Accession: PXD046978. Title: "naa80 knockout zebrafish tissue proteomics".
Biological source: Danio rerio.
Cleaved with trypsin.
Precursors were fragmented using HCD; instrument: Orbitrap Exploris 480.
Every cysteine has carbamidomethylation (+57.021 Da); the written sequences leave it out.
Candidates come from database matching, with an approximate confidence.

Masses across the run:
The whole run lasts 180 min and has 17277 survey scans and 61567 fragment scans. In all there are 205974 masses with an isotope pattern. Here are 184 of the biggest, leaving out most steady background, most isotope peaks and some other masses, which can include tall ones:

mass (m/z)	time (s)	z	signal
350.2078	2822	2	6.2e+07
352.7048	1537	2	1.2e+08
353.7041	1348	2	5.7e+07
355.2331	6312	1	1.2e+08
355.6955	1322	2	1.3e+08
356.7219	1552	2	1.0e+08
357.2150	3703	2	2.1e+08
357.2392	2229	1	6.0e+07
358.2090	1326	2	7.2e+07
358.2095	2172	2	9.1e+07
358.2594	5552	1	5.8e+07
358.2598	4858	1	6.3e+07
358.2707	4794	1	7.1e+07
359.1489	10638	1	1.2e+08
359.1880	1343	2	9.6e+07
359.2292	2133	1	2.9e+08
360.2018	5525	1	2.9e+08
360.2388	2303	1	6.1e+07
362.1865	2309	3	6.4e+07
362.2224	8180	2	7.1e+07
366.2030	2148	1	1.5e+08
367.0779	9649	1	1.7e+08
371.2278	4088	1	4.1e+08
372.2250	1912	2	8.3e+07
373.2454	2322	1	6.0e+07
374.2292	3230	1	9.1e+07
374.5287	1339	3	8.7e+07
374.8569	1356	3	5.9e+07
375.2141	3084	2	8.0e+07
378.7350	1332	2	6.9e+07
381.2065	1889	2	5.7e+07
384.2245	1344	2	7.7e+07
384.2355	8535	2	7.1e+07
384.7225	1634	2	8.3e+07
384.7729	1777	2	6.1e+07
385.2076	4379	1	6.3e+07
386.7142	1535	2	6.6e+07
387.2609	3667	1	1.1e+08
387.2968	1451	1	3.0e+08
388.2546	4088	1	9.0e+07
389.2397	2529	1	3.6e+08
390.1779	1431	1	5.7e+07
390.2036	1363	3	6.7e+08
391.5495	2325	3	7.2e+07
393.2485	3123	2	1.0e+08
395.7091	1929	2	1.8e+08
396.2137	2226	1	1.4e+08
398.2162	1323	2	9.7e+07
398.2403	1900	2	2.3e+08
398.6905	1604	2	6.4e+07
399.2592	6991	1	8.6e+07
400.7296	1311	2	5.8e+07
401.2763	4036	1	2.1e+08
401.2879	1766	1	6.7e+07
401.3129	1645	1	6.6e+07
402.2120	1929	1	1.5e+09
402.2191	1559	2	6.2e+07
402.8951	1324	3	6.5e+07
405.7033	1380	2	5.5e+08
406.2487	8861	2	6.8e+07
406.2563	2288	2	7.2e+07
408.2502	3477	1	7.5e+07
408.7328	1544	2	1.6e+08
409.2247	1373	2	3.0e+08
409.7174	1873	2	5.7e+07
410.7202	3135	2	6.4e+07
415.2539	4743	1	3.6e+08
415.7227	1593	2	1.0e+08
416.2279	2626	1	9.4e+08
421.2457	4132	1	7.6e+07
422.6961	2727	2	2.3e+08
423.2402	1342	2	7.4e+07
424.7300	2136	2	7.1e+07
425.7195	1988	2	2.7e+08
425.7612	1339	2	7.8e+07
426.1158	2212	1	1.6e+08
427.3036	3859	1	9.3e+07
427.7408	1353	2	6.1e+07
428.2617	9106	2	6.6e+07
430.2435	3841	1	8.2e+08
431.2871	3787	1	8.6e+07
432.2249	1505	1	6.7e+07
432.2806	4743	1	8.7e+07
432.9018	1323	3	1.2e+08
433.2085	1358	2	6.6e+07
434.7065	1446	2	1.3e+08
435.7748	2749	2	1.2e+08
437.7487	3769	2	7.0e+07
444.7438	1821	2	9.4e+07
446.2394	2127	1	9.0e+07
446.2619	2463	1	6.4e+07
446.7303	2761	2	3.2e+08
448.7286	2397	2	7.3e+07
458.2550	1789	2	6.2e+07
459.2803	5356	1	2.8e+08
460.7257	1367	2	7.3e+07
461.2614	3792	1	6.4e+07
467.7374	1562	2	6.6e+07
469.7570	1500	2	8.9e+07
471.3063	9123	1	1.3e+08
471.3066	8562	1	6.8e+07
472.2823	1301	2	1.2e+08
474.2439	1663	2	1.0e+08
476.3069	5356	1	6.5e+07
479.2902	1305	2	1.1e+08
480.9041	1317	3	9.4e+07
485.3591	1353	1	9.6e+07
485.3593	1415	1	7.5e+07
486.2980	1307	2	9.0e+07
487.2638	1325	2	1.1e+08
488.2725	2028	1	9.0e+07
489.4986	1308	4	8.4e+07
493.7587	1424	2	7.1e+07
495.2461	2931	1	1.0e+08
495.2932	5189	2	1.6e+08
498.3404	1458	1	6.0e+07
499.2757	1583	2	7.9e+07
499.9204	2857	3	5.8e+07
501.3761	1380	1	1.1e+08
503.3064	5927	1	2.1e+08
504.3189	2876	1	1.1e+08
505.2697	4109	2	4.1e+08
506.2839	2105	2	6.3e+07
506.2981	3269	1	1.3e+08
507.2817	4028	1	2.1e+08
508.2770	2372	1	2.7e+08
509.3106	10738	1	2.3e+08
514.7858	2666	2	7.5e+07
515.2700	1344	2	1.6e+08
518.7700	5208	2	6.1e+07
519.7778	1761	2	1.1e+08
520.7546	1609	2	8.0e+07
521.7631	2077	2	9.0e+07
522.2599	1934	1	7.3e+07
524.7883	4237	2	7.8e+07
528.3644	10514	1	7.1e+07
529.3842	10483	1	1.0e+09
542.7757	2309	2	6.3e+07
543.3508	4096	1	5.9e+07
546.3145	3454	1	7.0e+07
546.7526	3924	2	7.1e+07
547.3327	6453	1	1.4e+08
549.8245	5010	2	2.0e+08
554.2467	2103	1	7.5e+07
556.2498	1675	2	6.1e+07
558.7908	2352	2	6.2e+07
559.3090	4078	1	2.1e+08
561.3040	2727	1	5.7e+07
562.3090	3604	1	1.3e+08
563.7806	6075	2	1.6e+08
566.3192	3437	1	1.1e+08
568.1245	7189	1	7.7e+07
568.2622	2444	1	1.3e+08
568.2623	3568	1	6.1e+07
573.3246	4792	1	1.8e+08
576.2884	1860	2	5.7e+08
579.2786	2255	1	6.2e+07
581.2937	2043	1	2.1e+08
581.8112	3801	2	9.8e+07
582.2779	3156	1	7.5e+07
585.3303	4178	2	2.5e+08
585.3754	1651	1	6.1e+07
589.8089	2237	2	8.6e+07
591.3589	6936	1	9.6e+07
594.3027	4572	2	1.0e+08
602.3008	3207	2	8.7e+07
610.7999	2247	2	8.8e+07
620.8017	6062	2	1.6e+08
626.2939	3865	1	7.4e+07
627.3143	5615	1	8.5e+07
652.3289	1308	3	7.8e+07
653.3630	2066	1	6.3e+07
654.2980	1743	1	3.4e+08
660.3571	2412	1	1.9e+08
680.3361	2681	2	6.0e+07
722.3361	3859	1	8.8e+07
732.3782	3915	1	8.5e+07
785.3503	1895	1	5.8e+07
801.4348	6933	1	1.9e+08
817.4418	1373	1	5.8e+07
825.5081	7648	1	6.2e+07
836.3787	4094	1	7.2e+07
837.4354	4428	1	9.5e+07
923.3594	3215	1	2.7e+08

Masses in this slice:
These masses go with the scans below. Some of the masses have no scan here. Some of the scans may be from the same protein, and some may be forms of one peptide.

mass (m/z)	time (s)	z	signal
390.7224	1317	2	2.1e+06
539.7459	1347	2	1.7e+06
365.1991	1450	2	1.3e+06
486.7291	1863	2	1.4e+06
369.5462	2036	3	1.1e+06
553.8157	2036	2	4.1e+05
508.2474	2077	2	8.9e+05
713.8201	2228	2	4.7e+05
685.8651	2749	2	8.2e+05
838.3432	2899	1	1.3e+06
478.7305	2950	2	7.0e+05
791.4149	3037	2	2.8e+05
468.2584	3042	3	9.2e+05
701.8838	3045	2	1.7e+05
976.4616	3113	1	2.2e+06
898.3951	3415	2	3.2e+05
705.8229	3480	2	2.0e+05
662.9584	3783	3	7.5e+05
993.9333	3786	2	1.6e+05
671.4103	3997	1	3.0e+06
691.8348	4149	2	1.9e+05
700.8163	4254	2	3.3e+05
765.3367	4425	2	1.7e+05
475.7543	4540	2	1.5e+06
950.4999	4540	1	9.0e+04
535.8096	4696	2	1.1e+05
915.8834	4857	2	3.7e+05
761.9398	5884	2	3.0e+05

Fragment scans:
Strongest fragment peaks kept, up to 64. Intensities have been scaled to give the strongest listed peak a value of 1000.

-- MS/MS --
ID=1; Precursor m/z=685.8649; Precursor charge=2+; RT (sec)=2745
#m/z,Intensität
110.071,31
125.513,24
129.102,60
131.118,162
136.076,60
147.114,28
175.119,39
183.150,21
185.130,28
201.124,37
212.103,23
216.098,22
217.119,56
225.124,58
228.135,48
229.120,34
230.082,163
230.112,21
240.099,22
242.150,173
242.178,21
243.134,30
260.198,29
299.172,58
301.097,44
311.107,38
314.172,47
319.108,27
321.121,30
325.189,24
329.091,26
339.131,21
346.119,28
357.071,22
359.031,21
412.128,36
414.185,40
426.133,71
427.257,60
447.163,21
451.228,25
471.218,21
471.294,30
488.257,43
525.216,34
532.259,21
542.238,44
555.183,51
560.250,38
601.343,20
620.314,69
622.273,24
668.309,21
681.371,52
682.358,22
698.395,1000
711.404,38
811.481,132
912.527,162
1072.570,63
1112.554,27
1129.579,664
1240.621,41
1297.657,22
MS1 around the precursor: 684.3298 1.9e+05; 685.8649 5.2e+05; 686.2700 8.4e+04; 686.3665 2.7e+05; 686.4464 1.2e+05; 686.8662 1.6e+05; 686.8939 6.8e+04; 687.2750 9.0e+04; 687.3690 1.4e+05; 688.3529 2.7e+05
Top hit: IQGCTIPINQAR
Conf.: 99%
Ions assigned: 175.119 (y1) | 488.257 (y4) | 601.343 (y5) | 698.395 (y6) | 811.481 (y7) | 912.527 (y8) | 1129.579 (y10) | 242.150 (b2) | 299.172 (b3) | 560.250 (b5) | 681.371 (y6-17) | 1112.554 (y10-17) | 1240.621 (y11-17) | 620.314 (y11-18^2) | 225.124 (b2-17) | 542.238 (b5-18) | 532.259 (a5) | 228.135 (internal-IN) | 301.097 (internal-GCT-18) | 319.108 (internal-GCT) | 325.189 (internal-PIN) | 346.119 (internal-QGC) | 447.163 (internal-QGCT)

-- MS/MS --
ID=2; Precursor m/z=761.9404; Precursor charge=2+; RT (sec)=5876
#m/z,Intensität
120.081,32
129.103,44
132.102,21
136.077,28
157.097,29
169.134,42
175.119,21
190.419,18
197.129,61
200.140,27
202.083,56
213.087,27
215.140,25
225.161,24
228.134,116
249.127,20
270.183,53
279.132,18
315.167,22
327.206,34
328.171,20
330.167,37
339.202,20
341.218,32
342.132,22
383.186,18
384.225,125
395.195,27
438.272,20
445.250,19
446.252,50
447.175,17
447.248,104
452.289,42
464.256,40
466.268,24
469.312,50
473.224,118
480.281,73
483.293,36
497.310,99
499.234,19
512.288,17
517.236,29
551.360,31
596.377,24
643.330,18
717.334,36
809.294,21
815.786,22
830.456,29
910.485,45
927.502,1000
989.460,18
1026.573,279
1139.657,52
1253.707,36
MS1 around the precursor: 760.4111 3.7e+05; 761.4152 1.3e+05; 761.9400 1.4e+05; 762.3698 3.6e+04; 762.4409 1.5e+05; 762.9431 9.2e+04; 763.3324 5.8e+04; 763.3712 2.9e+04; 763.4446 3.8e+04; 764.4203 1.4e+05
Top hit: GVINIVPGSGGLVGQR
Conf.: 90%
Ions assigned: 175.119 (y1) | 830.456 (y9) | 927.502 (y10) | 464.256 (y10^2) | 1026.573 (y11) | 1139.657 (y12) | 1253.707 (y13) | 157.097 (b2) | 270.183 (b3) | 384.225 (b4) | 497.310 (b5) | 596.377 (b6) | 910.485 (y10-17) | 480.281 (b5-17) | 129.103 (a2) | 469.312 (a5) | 169.134 (internal-VP-28) | 197.129 (internal-VP) | 200.140 (internal-IN-28) | 202.083 (internal-GSG) | 228.134 (internal-IN) | 315.167 (internal-SGGL) | 327.206 (internal-VIN) | 341.218 (internal-INI)

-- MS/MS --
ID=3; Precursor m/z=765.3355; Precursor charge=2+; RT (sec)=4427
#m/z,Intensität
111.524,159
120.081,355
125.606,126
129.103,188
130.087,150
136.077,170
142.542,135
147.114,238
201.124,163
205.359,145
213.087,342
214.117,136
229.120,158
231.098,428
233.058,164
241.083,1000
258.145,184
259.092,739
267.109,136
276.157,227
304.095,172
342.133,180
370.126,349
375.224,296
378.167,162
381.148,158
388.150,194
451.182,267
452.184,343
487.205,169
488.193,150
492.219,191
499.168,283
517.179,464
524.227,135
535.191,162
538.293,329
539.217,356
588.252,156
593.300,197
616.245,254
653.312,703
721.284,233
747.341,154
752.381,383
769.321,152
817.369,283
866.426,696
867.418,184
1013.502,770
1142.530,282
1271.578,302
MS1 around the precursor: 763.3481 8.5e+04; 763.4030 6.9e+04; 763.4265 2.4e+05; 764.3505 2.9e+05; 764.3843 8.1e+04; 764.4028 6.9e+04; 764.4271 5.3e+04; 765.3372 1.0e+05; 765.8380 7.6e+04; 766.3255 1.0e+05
Top hit: EEEEFNVDYVEK
Conf.: 99%
Ions assigned: 147.114 (y1) | 276.157 (y2) | 375.224 (y3) | 538.293 (y4) | 653.312 (y5) | 752.381 (y6) | 866.426 (y7) | 1013.502 (y8) | 1142.530 (y9) | 1271.578 (y10) | 259.092 (b2) | 517.179 (b4) | 129.103 (y1-18) | 130.087 (y1-17) | 258.145 (y2-18) | 241.083 (b2-18) | 370.126 (b3-18) | 499.168 (b4-18) | 231.098 (a2) | 201.124 (internal-VE-28) | 214.117 (internal-NV) | 229.120 (internal-VE) | 378.167 (internal-VDY) | 120.081 (F immonium) | 136.077 (Y immonium)

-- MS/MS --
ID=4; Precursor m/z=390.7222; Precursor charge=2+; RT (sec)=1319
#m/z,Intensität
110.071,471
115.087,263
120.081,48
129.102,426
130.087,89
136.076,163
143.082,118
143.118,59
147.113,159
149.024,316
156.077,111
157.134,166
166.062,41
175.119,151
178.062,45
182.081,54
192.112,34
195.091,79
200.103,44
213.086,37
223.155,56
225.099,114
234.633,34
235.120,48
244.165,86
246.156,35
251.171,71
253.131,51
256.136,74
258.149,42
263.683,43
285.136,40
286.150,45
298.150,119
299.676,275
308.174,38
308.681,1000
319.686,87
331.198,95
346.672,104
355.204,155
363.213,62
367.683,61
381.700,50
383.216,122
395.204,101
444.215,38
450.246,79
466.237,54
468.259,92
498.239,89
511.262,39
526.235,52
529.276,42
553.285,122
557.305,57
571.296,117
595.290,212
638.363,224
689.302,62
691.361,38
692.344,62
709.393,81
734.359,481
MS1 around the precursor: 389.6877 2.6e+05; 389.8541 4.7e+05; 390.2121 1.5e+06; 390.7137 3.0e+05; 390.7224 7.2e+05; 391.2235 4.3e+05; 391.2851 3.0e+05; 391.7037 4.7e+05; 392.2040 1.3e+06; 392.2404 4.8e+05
Top hit: AAGIHSPK
Conf.: 99%
Ions assigned: 147.113 (y1) | 244.165 (y2) | 331.198 (y3) | 468.259 (y4) | 234.633 (y4^2) | 638.363 (y6) | 319.686 (y6^2) | 709.393 (y7) | 355.204 (y7^2) | 143.082 (b2) | 200.103 (b3) | 450.246 (b5) | 129.102 (y1-18) | 130.087 (y1-17) | 115.087 (a2) | 308.174 (internal-GIH) | 395.204 (internal-GIHS) | 110.071 (H immonium)

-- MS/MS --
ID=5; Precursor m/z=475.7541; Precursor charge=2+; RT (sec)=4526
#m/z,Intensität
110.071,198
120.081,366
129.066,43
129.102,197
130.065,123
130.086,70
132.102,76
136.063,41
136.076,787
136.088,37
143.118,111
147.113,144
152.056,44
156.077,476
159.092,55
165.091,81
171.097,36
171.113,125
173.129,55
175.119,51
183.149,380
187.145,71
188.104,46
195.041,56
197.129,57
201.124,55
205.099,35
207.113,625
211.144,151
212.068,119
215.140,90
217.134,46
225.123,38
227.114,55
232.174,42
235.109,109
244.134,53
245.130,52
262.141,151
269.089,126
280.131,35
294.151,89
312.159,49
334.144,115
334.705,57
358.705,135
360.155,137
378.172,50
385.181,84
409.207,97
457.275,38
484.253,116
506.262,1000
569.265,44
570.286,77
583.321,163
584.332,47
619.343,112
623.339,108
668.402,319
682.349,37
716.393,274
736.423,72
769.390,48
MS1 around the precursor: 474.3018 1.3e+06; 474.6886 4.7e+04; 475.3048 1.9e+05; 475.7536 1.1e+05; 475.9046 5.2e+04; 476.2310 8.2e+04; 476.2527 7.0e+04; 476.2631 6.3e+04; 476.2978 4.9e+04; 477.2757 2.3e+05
Top hit: AYPLPFDK
Conf.: 99%
Ions assigned: 147.113 (y1) | 262.141 (y2) | 409.207 (y3) | 506.262 (y4) | 619.343 (y5) | 716.393 (y6) | 358.705 (y6^2) | 235.109 (b2) | 129.102 (y1-18) | 130.086 (y1-17) | 244.134 (y2-18) | 207.113 (a2) | 183.149 (internal-PL-28) | 211.144 (internal-PL) | 217.134 (internal-PF-28) | 245.130 (internal-PF) | 360.155 (internal-PFD) | 120.081 (F immonium) | 136.076 (Y immonium)

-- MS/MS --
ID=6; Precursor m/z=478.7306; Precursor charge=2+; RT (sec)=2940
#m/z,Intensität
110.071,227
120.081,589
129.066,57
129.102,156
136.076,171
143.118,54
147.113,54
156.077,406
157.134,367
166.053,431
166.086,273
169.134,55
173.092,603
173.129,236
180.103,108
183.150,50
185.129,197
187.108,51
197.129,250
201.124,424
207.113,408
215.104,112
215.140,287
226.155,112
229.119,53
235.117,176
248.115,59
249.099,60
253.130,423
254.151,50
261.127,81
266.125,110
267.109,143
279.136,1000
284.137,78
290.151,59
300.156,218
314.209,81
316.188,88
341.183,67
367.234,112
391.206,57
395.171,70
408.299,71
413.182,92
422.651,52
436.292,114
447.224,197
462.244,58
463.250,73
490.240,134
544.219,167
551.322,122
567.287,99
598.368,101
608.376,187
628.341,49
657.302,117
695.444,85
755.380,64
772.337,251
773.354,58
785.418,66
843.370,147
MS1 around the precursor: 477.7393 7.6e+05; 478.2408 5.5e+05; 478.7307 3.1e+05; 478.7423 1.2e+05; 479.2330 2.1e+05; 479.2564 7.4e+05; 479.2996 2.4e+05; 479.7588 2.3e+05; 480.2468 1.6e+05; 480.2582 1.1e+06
Top hit: LADLMEQH
Conf.: 99%
Ions assigned: 156.077 (y1) | 284.137 (y2) | 413.182 (y3) | 544.219 (y4) | 657.302 (y5) | 772.337 (y6) | 843.370 (y7) | 185.129 (b2) | 300.156 (b3) | 266.125 (y2-18) | 267.109 (y2-17) | 395.171 (y3-18) | 157.134 (a2) | 110.071 (H immonium)

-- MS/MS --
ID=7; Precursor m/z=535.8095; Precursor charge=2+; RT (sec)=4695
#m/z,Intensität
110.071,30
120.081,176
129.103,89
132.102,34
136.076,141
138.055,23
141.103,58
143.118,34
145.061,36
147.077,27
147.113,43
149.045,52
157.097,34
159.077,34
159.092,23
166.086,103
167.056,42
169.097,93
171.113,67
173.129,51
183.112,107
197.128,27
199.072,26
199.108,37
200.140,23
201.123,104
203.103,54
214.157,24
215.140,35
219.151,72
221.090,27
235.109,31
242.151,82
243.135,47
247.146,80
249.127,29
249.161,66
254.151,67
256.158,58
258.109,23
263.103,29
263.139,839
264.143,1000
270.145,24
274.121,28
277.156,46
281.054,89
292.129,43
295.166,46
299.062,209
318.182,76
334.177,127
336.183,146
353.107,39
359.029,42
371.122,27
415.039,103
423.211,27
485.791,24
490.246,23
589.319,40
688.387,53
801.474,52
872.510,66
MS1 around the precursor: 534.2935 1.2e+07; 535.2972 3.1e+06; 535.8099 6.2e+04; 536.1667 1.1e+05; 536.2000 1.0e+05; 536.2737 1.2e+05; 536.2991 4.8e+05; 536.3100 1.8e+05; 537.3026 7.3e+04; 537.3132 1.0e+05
Top hit: TPALVVDLDK
Conf.: 85%
Ions assigned: 147.113 (y1) | 490.246 (y4) | 589.319 (y5) | 295.166 (y5^2) | 688.387 (y6) | 801.474 (y7) | 872.510 (y8) | 199.108 (b2) | 270.145 (b3) | 129.103 (y1-18) | 336.183 (y6-17^2) | 171.113 (a2) | 242.151 (a3)

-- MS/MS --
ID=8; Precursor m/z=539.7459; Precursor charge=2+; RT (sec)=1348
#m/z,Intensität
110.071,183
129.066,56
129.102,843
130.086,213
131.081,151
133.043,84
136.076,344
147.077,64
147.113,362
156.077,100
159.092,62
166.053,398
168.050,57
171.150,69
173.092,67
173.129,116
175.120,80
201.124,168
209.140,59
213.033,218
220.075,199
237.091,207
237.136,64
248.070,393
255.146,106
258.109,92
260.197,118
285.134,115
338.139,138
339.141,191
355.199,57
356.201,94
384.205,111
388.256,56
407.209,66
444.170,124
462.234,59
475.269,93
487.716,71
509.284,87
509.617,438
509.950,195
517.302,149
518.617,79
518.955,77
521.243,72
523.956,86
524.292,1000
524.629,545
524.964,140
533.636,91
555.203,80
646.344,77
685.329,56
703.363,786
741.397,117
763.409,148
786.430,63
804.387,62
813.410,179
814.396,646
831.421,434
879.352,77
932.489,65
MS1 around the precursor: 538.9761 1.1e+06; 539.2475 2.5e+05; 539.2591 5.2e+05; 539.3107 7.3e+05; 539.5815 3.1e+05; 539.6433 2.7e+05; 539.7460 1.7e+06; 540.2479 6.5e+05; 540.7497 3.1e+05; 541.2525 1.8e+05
Top hit: SCQGEEQIK
Conf.: 99%
Ions assigned: 147.113 (y1) | 260.197 (y2) | 388.256 (y3) | 517.302 (y4) | 646.344 (y5) | 703.363 (y6) | 831.421 (y7) | 248.070 (b2) | 129.102 (y1-18) | 130.086 (y1-17) | 813.410 (y7-18) | 814.396 (y7-17) | 407.209 (y7-18^2) | 487.716 (y8-17^2) | 220.075 (a2) | 444.170 (internal-QGEE) | 133.043 (C(cam) immonium)

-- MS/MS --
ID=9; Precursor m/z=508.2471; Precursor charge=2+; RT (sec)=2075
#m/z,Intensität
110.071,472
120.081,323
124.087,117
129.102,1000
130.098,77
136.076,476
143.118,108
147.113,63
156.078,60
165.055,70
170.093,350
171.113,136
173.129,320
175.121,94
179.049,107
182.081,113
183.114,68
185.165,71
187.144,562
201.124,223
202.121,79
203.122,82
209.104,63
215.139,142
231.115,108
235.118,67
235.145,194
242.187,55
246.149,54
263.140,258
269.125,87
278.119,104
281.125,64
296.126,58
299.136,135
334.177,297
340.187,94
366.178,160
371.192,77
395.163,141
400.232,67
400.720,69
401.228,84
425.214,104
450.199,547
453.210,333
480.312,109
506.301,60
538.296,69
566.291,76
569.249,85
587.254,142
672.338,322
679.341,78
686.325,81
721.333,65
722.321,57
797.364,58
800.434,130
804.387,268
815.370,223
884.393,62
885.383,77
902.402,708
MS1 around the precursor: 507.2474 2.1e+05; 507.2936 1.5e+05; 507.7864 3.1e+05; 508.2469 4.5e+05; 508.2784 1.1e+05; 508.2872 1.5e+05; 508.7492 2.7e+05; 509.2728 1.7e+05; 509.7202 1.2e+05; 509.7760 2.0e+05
Top hit: LSEVHPGNY
Conf.: 99%
Ions assigned: 182.081 (y1) | 296.126 (y2) | 450.199 (y4) | 587.254 (y5) | 686.325 (y6) | 815.370 (y7) | 902.402 (y8) | 201.124 (b2) | 566.291 (b5) | 797.364 (y7-18) | 884.393 (y8-18) | 885.383 (y8-17) | 183.114 (b2-18) | 173.129 (a2) | 538.296 (a5) | 269.125 (internal-PGN) | 366.178 (internal-EVH) | 453.210 (internal-SEVH) | 110.071 (H immonium) | 136.076 (Y immonium)

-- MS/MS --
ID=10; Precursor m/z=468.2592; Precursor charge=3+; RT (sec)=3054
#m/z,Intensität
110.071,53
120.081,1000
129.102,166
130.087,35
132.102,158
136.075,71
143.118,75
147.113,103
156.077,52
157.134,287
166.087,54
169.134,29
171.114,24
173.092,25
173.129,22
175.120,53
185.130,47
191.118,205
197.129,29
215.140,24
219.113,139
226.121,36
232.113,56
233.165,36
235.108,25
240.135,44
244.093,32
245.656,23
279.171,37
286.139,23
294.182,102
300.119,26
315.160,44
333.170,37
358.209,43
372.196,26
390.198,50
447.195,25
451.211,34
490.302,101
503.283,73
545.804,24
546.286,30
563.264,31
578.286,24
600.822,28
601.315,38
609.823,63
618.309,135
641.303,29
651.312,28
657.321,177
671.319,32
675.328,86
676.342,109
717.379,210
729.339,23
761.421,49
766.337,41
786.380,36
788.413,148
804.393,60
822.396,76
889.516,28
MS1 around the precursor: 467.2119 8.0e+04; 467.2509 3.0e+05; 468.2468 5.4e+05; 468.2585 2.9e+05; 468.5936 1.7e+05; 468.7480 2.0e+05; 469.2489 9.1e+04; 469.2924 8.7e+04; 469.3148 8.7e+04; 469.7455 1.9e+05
Top hit: AIEAEKDGVPVFK
Conf.: 99%
Ions assigned: 147.113 (y1) | 294.182 (y2) | 197.129 (y3^2) | 490.302 (y4) | 245.656 (y4^2) | 761.421 (y7) | 889.516 (y8) | 609.823 (y11^2) | 185.130 (b2) | 129.102 (y1-18) | 130.087 (y1-17) | 600.822 (y11-18^2) | 601.315 (y11-17^2) | 546.286 (b11-18^2) | 157.134 (a2) | 120.081 (F immonium)

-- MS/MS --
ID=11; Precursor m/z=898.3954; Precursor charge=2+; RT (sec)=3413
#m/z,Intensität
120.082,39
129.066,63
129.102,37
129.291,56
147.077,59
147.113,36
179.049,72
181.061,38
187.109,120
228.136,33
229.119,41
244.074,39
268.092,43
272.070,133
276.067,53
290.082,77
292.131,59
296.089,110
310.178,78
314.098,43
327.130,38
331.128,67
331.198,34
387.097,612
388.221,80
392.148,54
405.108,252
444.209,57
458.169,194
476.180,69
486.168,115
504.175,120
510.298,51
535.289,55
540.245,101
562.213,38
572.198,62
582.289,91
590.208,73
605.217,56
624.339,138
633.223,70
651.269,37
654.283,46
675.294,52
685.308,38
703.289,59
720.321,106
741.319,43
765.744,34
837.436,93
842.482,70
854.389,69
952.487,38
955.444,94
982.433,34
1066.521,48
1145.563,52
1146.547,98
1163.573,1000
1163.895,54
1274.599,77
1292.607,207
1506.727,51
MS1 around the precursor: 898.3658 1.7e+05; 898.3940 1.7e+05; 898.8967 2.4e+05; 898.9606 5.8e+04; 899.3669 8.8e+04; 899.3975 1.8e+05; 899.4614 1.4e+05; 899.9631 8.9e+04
Top hit: ECDVEPNDNVNSIYK
Conf.: 99%
Ions assigned: 147.113 (y1) | 310.178 (y2) | 510.298 (y4) | 624.339 (y5) | 837.436 (y7) | 952.487 (y8) | 1066.521 (y9) | 1163.573 (y10) | 582.289 (y10^2) | 1292.607 (y11) | 1506.727 (y13) | 290.082 (b2) | 405.108 (b3) | 504.175 (b4) | 633.223 (b5) | 129.102 (y1-18) | 1145.563 (y10-18) | 1146.547 (y10-17) | 1274.599 (y11-18) | 272.070 (b2-18) | 387.097 (b3-18) | 486.168 (b4-18) | 476.180 (a4) | 229.119 (internal-VE) | 276.067 (internal-CD) | 327.130 (internal-PND) | 540.245 (internal-PNDNV) | 654.283 (internal-PNDNVN)
Likely also present: GQMRPDAAQPPIFGPSK (2+), giving 331.198 (y3) | 388.221 (y4) | 535.289 (y5) | 685.308 (b6) | 842.482 (y8) | 955.444 (b9)

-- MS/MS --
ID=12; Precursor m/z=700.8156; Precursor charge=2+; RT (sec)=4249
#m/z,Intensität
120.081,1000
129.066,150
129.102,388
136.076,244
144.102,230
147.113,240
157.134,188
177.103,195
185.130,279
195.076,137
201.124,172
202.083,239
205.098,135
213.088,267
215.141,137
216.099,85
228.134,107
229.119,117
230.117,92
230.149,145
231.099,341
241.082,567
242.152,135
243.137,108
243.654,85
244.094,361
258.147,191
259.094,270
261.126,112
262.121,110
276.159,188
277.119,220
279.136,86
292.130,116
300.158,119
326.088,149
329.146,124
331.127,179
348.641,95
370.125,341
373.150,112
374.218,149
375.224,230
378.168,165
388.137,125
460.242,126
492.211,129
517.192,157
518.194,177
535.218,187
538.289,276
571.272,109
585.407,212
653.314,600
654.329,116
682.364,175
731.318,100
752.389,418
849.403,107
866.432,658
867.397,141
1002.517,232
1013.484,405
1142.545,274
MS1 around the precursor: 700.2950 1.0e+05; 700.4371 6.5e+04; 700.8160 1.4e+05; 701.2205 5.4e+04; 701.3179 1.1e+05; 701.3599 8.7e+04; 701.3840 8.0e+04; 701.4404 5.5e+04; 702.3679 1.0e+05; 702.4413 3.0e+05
Compared with scan 3, the neutral mass is about 129.04 Da lighter. Recurring here: that scan's y2, y3, y4, y5, y6, y7, y8 and y9. Moved by the same mass: scan 3's b4 to 388.137 (b3 here).
Top hit: EEEFNVDYVEK
Conf.: 99%
Ions assigned: 147.113 (y1) | 276.159 (y2) | 375.224 (y3) | 538.289 (y4) | 653.314 (y5) | 752.389 (y6) | 866.432 (y7) | 1013.484 (y8) | 1142.545 (y9) | 259.094 (b2) | 388.137 (b3) | 129.102 (y1-18) | 258.147 (y2-18) | 849.403 (y7-17) | 241.082 (b2-18) | 370.125 (b3-18) | 517.192 (b4-18) | 231.099 (a2) | 201.124 (internal-VE-28) | 229.119 (internal-VE) | 262.121 (internal-FN) | 277.119 (internal-EF) | 329.146 (internal-NVD) | 378.168 (internal-VDY) | 492.211 (internal-NVDY) | 120.081 (F immonium) | 136.076 (Y immonium)

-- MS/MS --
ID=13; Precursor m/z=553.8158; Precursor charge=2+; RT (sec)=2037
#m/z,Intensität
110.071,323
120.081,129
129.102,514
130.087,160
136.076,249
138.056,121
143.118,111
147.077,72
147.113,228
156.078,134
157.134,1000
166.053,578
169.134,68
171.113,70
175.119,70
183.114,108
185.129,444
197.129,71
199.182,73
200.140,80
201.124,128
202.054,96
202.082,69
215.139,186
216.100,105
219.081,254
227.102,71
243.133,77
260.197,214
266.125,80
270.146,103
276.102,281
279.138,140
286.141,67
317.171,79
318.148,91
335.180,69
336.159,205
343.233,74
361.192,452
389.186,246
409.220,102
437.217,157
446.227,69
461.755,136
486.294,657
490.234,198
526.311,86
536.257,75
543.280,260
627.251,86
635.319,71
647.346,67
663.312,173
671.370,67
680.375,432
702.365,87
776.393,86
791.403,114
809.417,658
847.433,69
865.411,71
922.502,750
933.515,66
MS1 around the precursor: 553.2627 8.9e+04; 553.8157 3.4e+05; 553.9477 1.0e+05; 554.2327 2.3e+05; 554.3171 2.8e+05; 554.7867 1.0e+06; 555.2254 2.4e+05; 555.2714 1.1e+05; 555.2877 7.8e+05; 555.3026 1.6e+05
Top hit: AIIEGHPELK
Conf.: 99%
Ions assigned: 147.113 (y1) | 260.197 (y2) | 486.294 (y4) | 680.375 (y6) | 809.417 (y7) | 922.502 (y8) | 461.755 (y8^2) | 185.129 (b2) | 847.433 (b8) | 129.102 (y1-18) | 130.087 (y1-17) | 791.403 (y7-18) | 157.134 (a2) | 215.139 (internal-IE-28) | 227.102 (internal-PE) | 243.133 (internal-IE) | 437.217 (internal-IEGH) | 110.071 (H immonium)

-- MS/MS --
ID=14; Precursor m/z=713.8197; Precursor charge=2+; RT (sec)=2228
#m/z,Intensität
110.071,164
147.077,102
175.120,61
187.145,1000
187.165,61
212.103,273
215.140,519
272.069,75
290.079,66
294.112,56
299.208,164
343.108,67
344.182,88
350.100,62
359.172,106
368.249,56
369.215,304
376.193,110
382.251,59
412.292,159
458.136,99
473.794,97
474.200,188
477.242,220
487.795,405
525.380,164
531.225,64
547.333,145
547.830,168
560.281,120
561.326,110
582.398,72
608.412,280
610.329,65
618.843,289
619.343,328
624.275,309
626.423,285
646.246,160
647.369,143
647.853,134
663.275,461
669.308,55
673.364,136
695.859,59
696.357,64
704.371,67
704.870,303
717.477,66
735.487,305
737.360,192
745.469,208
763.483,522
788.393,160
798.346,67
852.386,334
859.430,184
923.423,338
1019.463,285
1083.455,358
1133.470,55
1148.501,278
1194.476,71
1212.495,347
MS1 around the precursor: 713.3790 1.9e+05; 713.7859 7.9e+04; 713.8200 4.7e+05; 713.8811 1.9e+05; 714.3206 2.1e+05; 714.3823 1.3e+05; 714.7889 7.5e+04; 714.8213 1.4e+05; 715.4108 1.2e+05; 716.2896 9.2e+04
Top hit: TLECADIM[Oxidation]TGGSR
Conf.: 99%
Ions assigned: 175.120 (y1) | 376.193 (y4) | 477.242 (y5) | 624.275 (y6) | 737.360 (y7) | 852.386 (y8) | 923.423 (y9) | 1083.455 (y10) | 1212.495 (y11) | 215.140 (b2) | 344.182 (b3) | 359.172 (y4-17) | 560.281 (y6-64) | 673.364 (y7-64) | 788.393 (y8-64) | 859.430 (y9-64) | 1019.463 (y10-64) | 1148.501 (y11-64) | 1194.476 (y11-18) | 187.145 (a2) | 474.200 (internal-LECA)

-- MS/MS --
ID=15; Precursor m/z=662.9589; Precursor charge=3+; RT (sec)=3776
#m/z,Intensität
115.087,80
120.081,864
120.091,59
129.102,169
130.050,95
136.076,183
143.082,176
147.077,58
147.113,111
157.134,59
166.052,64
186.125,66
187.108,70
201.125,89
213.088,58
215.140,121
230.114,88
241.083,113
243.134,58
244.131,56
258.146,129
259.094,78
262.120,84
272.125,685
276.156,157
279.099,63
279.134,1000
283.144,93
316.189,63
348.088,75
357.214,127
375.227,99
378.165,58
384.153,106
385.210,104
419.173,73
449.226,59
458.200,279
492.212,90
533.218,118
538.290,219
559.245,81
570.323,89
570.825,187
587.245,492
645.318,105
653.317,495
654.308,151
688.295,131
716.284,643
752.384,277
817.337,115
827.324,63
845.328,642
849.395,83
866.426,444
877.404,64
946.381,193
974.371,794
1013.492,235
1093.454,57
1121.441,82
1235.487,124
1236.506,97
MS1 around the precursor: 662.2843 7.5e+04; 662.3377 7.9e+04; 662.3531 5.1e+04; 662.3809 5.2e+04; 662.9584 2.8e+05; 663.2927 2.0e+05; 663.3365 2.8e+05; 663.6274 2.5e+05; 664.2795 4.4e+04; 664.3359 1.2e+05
Compared with scan 3, the neutral mass is about 457.20 Da heavier. Shared peaks include that scan's y1, y2, y3, y4, y5, y6, y7 and y8. Shifted by that mass: that scan's b2 to 716.284 (b6 here), b4 to 974.371 (b8 here).
Top hit: RGEDEEEEFNVDYVEK
Conf.: 99%
Ions assigned: 147.113 (y1) | 276.156 (y2) | 375.227 (y3) | 538.290 (y4) | 653.317 (y5) | 752.384 (y6) | 866.426 (y7) | 1013.492 (y8) | 458.200 (b4) | 587.245 (b5) | 716.284 (b6) | 845.328 (b7) | 974.371 (b8) | 1121.441 (b9) | 1235.487 (b10) | 129.102 (y1-18) | 258.146 (y2-18) | 357.214 (y3-18) | 849.395 (y7-17) | 827.324 (b7-18) | 559.245 (a5) | 688.295 (a6) | 817.337 (a7) | 946.381 (a8) | 241.083 (internal-EE-18) | 259.094 (internal-EE) | 262.120 (internal-FN) | 279.099 (internal-DY) | 378.165 (internal-VDY) | 492.212 (internal-NVDY) | 120.081 (F immonium) | 136.076 (Y immonium)

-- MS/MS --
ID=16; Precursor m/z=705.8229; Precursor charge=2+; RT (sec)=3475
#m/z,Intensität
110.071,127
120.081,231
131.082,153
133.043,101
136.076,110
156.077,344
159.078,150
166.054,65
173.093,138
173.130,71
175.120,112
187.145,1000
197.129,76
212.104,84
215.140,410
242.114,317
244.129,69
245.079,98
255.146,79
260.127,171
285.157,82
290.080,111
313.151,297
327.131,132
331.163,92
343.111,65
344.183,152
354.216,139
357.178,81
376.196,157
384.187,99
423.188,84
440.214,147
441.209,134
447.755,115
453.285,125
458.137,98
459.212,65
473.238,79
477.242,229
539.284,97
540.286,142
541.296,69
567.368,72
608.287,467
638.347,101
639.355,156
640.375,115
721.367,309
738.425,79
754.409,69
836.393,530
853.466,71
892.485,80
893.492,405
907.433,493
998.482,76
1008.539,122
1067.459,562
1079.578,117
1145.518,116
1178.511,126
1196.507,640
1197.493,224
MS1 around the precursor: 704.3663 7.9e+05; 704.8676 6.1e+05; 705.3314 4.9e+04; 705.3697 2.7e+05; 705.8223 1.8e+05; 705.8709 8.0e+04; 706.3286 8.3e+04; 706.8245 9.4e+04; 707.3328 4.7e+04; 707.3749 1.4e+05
Compared with scan 14, this peptide measures about 15.99 Da lighter. Recurring here: scan 14's b2, b3, y1, y4 and y5. Moved by the same mass: scan 14's y6 to 608.287, y7 to 721.367, y8 to 836.393, y9 to 907.433, y10 to 1067.459.
Top hit: TLECADIMTGGSR
Conf.: 99%
Ions assigned: 175.120 (y1) | 376.196 (y4) | 477.242 (y5) | 608.287 (y6) | 721.367 (y7) | 836.393 (y8) | 907.433 (y9) | 1067.459 (y10) | 1196.507 (y11) | 215.140 (b2) | 344.183 (b3) | 1178.511 (y11-18) | 197.129 (b2-18) | 187.145 (a2) | 131.082 (internal-TG-28) | 159.078 (internal-TG) | 290.080 (internal-EC) | 133.043 (C(cam) immonium)

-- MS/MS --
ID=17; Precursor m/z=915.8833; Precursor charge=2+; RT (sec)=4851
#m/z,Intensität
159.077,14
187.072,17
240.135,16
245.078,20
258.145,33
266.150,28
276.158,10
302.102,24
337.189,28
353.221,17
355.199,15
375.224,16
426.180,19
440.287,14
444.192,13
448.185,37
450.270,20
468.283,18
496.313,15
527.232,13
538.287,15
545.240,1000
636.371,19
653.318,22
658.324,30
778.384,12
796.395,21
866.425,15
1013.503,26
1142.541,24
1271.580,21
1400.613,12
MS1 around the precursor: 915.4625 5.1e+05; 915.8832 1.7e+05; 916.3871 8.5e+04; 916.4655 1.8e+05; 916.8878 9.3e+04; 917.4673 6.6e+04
Compared with scan 15, the neutral mass is about 156.10 Da lighter. Recurring here: that scan's y2, y3, y4, y5, y7 and y8. Moved by the same mass: that scan's b4 to 302.102 (b3 here).
Top hit: GEDEEEEFNVDYVEK
Conf.: 99%
Ions assigned: 276.158 (y2) | 375.224 (y3) | 538.287 (y4) | 653.318 (y5) | 866.425 (y7) | 1013.503 (y8) | 1142.541 (y9) | 1271.580 (y10) | 1400.613 (y11) | 187.072 (b2) | 302.102 (b3) | 258.145 (y2-18) | 159.077 (a2)

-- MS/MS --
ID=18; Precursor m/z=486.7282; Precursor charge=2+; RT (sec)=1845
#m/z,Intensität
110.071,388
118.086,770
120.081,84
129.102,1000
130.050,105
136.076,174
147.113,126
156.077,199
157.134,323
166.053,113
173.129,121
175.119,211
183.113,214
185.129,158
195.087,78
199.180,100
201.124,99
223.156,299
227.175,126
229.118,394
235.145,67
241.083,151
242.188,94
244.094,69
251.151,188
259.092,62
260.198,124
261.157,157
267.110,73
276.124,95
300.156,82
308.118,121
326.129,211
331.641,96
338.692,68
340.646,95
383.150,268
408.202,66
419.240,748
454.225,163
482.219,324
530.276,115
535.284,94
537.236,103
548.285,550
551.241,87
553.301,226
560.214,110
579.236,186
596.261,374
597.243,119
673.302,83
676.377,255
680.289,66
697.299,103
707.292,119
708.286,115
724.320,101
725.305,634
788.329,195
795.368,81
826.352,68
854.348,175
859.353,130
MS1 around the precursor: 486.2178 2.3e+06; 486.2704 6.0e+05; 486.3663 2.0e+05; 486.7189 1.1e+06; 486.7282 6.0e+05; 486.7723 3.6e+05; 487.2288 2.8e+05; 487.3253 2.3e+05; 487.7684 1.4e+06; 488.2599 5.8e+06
Compared with scan 6, the neutral mass is about 16.00 Da heavier. Recurring here: scan 6's b2, b3 and y1. Shifted by that mass: that scan's y4 to 560.214, y5 to 673.302, y6 to 788.329, y7 to 859.353.
Top hit: LADLM[Oxidation]EQH
Conf.: 80%
Ions assigned: 156.077 (y1) | 560.214 (y4) | 673.302 (y5) | 788.329 (y6) | 859.353 (y7) | 185.129 (b2) | 300.156 (b3) | 267.110 (y2-17) | 795.368 (y7-64) | 157.134 (a2) | 110.071 (H immonium)

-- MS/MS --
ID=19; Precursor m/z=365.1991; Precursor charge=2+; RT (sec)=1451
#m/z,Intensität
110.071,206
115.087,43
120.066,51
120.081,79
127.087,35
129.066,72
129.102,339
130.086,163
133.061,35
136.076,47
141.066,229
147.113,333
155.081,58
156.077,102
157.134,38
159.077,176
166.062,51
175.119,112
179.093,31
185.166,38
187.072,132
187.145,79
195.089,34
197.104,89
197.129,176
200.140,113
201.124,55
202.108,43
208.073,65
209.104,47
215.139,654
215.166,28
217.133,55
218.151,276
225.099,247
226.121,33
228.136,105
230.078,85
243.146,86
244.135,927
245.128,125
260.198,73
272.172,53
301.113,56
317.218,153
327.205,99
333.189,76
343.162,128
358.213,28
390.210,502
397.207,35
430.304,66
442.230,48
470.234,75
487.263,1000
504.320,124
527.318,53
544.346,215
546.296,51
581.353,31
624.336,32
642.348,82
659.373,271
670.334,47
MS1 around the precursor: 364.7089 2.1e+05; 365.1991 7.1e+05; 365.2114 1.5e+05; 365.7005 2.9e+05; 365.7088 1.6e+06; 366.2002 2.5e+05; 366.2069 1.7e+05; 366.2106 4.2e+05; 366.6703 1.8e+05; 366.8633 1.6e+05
Top hit: EIPGASR
Conf.: 90%
Ions assigned: 175.119 (y1) | 333.189 (y3) | 390.210 (y4) | 487.263 (y5) | 244.135 (y5^2) | 397.207 (b4) | 245.128 (y2-17) | 470.234 (y5-17) | 215.139 (a2) | 226.121 (internal-PGA)

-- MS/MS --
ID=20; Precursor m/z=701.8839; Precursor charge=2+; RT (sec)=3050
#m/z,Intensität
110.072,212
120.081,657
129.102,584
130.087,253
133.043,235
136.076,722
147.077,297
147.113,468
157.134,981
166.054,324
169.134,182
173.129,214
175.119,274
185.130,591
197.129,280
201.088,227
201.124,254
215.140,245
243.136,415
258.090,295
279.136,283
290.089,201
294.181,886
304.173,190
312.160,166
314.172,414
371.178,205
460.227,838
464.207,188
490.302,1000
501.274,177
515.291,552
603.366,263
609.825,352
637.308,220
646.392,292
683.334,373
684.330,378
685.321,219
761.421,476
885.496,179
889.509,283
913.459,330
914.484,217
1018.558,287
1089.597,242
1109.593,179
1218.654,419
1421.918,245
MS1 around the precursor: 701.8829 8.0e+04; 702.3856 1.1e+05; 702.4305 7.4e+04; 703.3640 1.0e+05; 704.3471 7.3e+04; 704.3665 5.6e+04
Same neutral mass as scan 10, in a different charge state and at about the same time. The peaks in common include scan 10's b2, y1, y2, y4, y7, y8 and y11^2.
Top hit: AIEAEKDGVPVFK
Conf.: 99%
Ions assigned: 147.113 (y1) | 294.181 (y2) | 490.302 (y4) | 646.392 (y6) | 761.421 (y7) | 889.509 (y8) | 1018.558 (y9) | 1089.597 (y10) | 1218.654 (y11) | 609.825 (y11^2) | 185.130 (b2) | 314.172 (b3) | 913.459 (b9) | 1109.593 (b11) | 129.102 (y1-18) | 130.087 (y1-17) | 501.274 (y9-17^2) | 157.134 (a2) | 169.134 (internal-VP-28) | 197.129 (internal-VP) | 201.088 (internal-EA) | 215.140 (internal-IE-28) | 243.136 (internal-IE) | 120.081 (F immonium)

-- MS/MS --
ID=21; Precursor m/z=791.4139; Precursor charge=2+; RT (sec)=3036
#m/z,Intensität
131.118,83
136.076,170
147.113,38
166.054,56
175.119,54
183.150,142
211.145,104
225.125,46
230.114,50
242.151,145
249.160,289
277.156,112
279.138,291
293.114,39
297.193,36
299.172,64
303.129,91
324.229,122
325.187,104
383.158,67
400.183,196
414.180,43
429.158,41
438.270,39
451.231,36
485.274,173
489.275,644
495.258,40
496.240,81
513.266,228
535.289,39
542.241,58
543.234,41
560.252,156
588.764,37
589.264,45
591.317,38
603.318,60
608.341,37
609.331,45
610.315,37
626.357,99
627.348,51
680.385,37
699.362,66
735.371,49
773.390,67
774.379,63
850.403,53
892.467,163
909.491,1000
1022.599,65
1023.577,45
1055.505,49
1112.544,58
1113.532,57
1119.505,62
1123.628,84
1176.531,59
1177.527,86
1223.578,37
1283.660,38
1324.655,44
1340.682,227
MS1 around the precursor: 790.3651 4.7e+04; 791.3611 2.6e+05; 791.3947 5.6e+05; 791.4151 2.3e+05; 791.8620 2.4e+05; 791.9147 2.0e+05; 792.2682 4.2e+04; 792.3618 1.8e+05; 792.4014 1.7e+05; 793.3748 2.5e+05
Against scan 1, the neutral mass is about 211.10 Da heavier. Shared peaks include scan 1's b2, b3 and b5. Moved by the same mass: that scan's y4 to 699.362 (y6 here), y6 to 909.491 (y8 here), y8 to 1123.628 (y10 here), y10 to 1340.682 (y12 here).
Top hit: IQGCTIPINQARPN
Conf.: 99%
Ions assigned: 230.114 (y2) | 699.362 (y6) | 909.491 (y8) | 1123.628 (y10) | 1283.660 (y11) | 1340.682 (y12) | 242.151 (b2) | 299.172 (b3) | 560.252 (b5) | 892.467 (y8-17) | 225.125 (b2-17) | 542.241 (b5-18) | 324.229 (internal-IPI) | 325.187 (internal-PIN) | 438.270 (internal-IPIN) | 680.385 (internal-PINQAR)

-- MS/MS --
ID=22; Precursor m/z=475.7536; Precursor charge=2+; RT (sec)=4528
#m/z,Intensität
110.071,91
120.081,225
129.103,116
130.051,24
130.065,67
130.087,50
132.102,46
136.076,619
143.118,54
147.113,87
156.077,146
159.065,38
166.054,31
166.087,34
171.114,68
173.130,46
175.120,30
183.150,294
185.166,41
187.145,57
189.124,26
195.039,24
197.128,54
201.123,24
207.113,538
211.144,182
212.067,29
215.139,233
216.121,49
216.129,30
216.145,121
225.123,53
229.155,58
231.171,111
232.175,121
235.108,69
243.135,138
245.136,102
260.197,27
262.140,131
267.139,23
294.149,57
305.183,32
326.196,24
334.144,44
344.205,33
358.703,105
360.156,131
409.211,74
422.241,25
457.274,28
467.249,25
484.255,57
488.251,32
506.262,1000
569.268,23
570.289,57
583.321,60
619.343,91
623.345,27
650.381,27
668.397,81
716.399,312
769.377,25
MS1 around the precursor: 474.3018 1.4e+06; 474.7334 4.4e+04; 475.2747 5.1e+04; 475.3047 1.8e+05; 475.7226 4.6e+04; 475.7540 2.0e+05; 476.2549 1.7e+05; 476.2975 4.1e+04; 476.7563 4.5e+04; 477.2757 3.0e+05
Same precursor as scan 5 and at about the same time. Shared peaks include scan 5's b2, y1, y2, y3, y4, y5, y6 and y6^2.
Top hit: AYPLPFDK
Conf.: 99%
Ions assigned: 147.113 (y1) | 262.140 (y2) | 409.211 (y3) | 506.262 (y4) | 619.343 (y5) | 716.399 (y6) | 358.703 (y6^2) | 235.108 (b2) | 129.103 (y1-18) | 130.087 (y1-17) | 488.251 (y4-18) | 207.113 (a2) | 183.150 (internal-PL-28) | 211.144 (internal-PL) | 360.156 (internal-PFD) | 570.289 (internal-PLPFD) | 120.081 (F immonium) | 136.076 (Y immonium)

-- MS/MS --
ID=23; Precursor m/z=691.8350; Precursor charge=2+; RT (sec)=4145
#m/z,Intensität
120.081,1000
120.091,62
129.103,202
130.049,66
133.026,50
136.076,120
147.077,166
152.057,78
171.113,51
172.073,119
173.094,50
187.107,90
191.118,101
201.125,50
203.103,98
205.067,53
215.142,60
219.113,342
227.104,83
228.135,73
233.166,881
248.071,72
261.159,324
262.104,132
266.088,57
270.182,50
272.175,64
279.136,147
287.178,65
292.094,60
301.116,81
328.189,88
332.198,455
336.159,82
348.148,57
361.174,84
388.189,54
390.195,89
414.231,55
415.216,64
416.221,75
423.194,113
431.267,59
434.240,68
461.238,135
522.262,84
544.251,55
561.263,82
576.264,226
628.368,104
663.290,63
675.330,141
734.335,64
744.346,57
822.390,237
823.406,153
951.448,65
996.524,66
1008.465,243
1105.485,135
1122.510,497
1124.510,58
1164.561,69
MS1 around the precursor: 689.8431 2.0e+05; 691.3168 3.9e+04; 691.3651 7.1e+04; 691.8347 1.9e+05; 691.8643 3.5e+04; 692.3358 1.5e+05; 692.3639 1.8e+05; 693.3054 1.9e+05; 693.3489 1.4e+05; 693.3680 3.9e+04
Top hit: FINGEFVDAEGGK
Conf.: 99%
Ions assigned: 390.195 (y4) | 461.238 (y5) | 576.264 (y6) | 675.330 (y7) | 822.390 (y8) | 951.448 (y9) | 1008.465 (y10) | 261.159 (b2) | 561.263 (b5) | 1122.510 (b10) | 129.103 (y1-18) | 187.107 (y2-17) | 544.251 (b5-17) | 1105.485 (b10-17) | 233.166 (a2) | 172.073 (internal-NG) | 228.135 (internal-IN) | 301.116 (internal-NGE) | 120.081 (F immonium)

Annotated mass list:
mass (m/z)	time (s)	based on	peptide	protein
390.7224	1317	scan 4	AAGIHSPK	Zgc:162816 protein (A4QP35)
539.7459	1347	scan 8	SCQGEEQIK	Zgc:162816 protein (A4QP35)
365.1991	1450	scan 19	EIPGASR	aldh1l1
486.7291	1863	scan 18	LADLM[Oxidation]EQH (uncertain)	aldh1l1, if the peptide is right
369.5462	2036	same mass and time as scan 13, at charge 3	AIIEGHPELK	Zgc:162816 protein (A4QP35)
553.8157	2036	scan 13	AIIEGHPELK	Zgc:162816 protein (A4QP35)
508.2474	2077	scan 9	LSEVHPGNY	Zgc:162816 protein (A4QP35)
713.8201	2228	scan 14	TLECADIM[Oxidation]TGGSR	Zgc:162816 protein (A4QP35)
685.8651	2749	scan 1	IQGCTIPINQAR	aldh1l1
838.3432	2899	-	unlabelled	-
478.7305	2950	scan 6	LADLMEQH	aldh1l1
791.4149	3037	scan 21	IQGCTIPINQARPN	aldh1l1
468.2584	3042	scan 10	AIEAEKDGVPVFK	aldh1l1
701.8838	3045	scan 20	AIEAEKDGVPVFK	aldh1l1
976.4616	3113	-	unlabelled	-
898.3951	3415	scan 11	ECDVEPNDNVNSIYK	aldh1l1
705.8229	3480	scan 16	TLECADIMTGGSR	Zgc:162816 protein (A4QP35)
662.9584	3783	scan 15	RGEDEEEEFNVDYVEK	aldh1l1
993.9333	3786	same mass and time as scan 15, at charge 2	RGEDEEEEFNVDYVEK	aldh1l1
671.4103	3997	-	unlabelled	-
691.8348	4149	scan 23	FINGEFVDAEGGK	aldh1l1
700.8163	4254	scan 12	EEEFNVDYVEK	aldh1l1
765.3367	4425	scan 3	EEEEFNVDYVEK	aldh1l1
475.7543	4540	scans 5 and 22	AYPLPFDK	Zgc:162816 protein (A4QP35)
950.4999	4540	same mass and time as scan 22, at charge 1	AYPLPFDK	Zgc:162816 protein (A4QP35)
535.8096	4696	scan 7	TPALVVDLDK	Zgc:162816 protein (A4QP35)
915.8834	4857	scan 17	GEDEEEEFNVDYVEK	aldh1l1
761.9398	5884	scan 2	GVINIVPGSGGLVGQR	a variant or close relative of aldh1l1

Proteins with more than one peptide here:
- Scans 1, 2, 3, 6, 10, 11, 12, 15, 17, 19, 20, 21 and 23: 12 peptides of 10-formyltetrahydrofolate dehydrogenase (aldh1l1, E3NZ06) or of its close relatives. Scan 18 may belong here too.
- Scans 4, 5, 7, 8, 9, 13, 14, 16 and 22: 7 peptides of Zgc:162816 protein (zgc:162816, A4QP35). These scans cover residues 12-21, 49-61, 86-93, 149-157, 176-183, 202-210 and 268-277 of its 341 residues.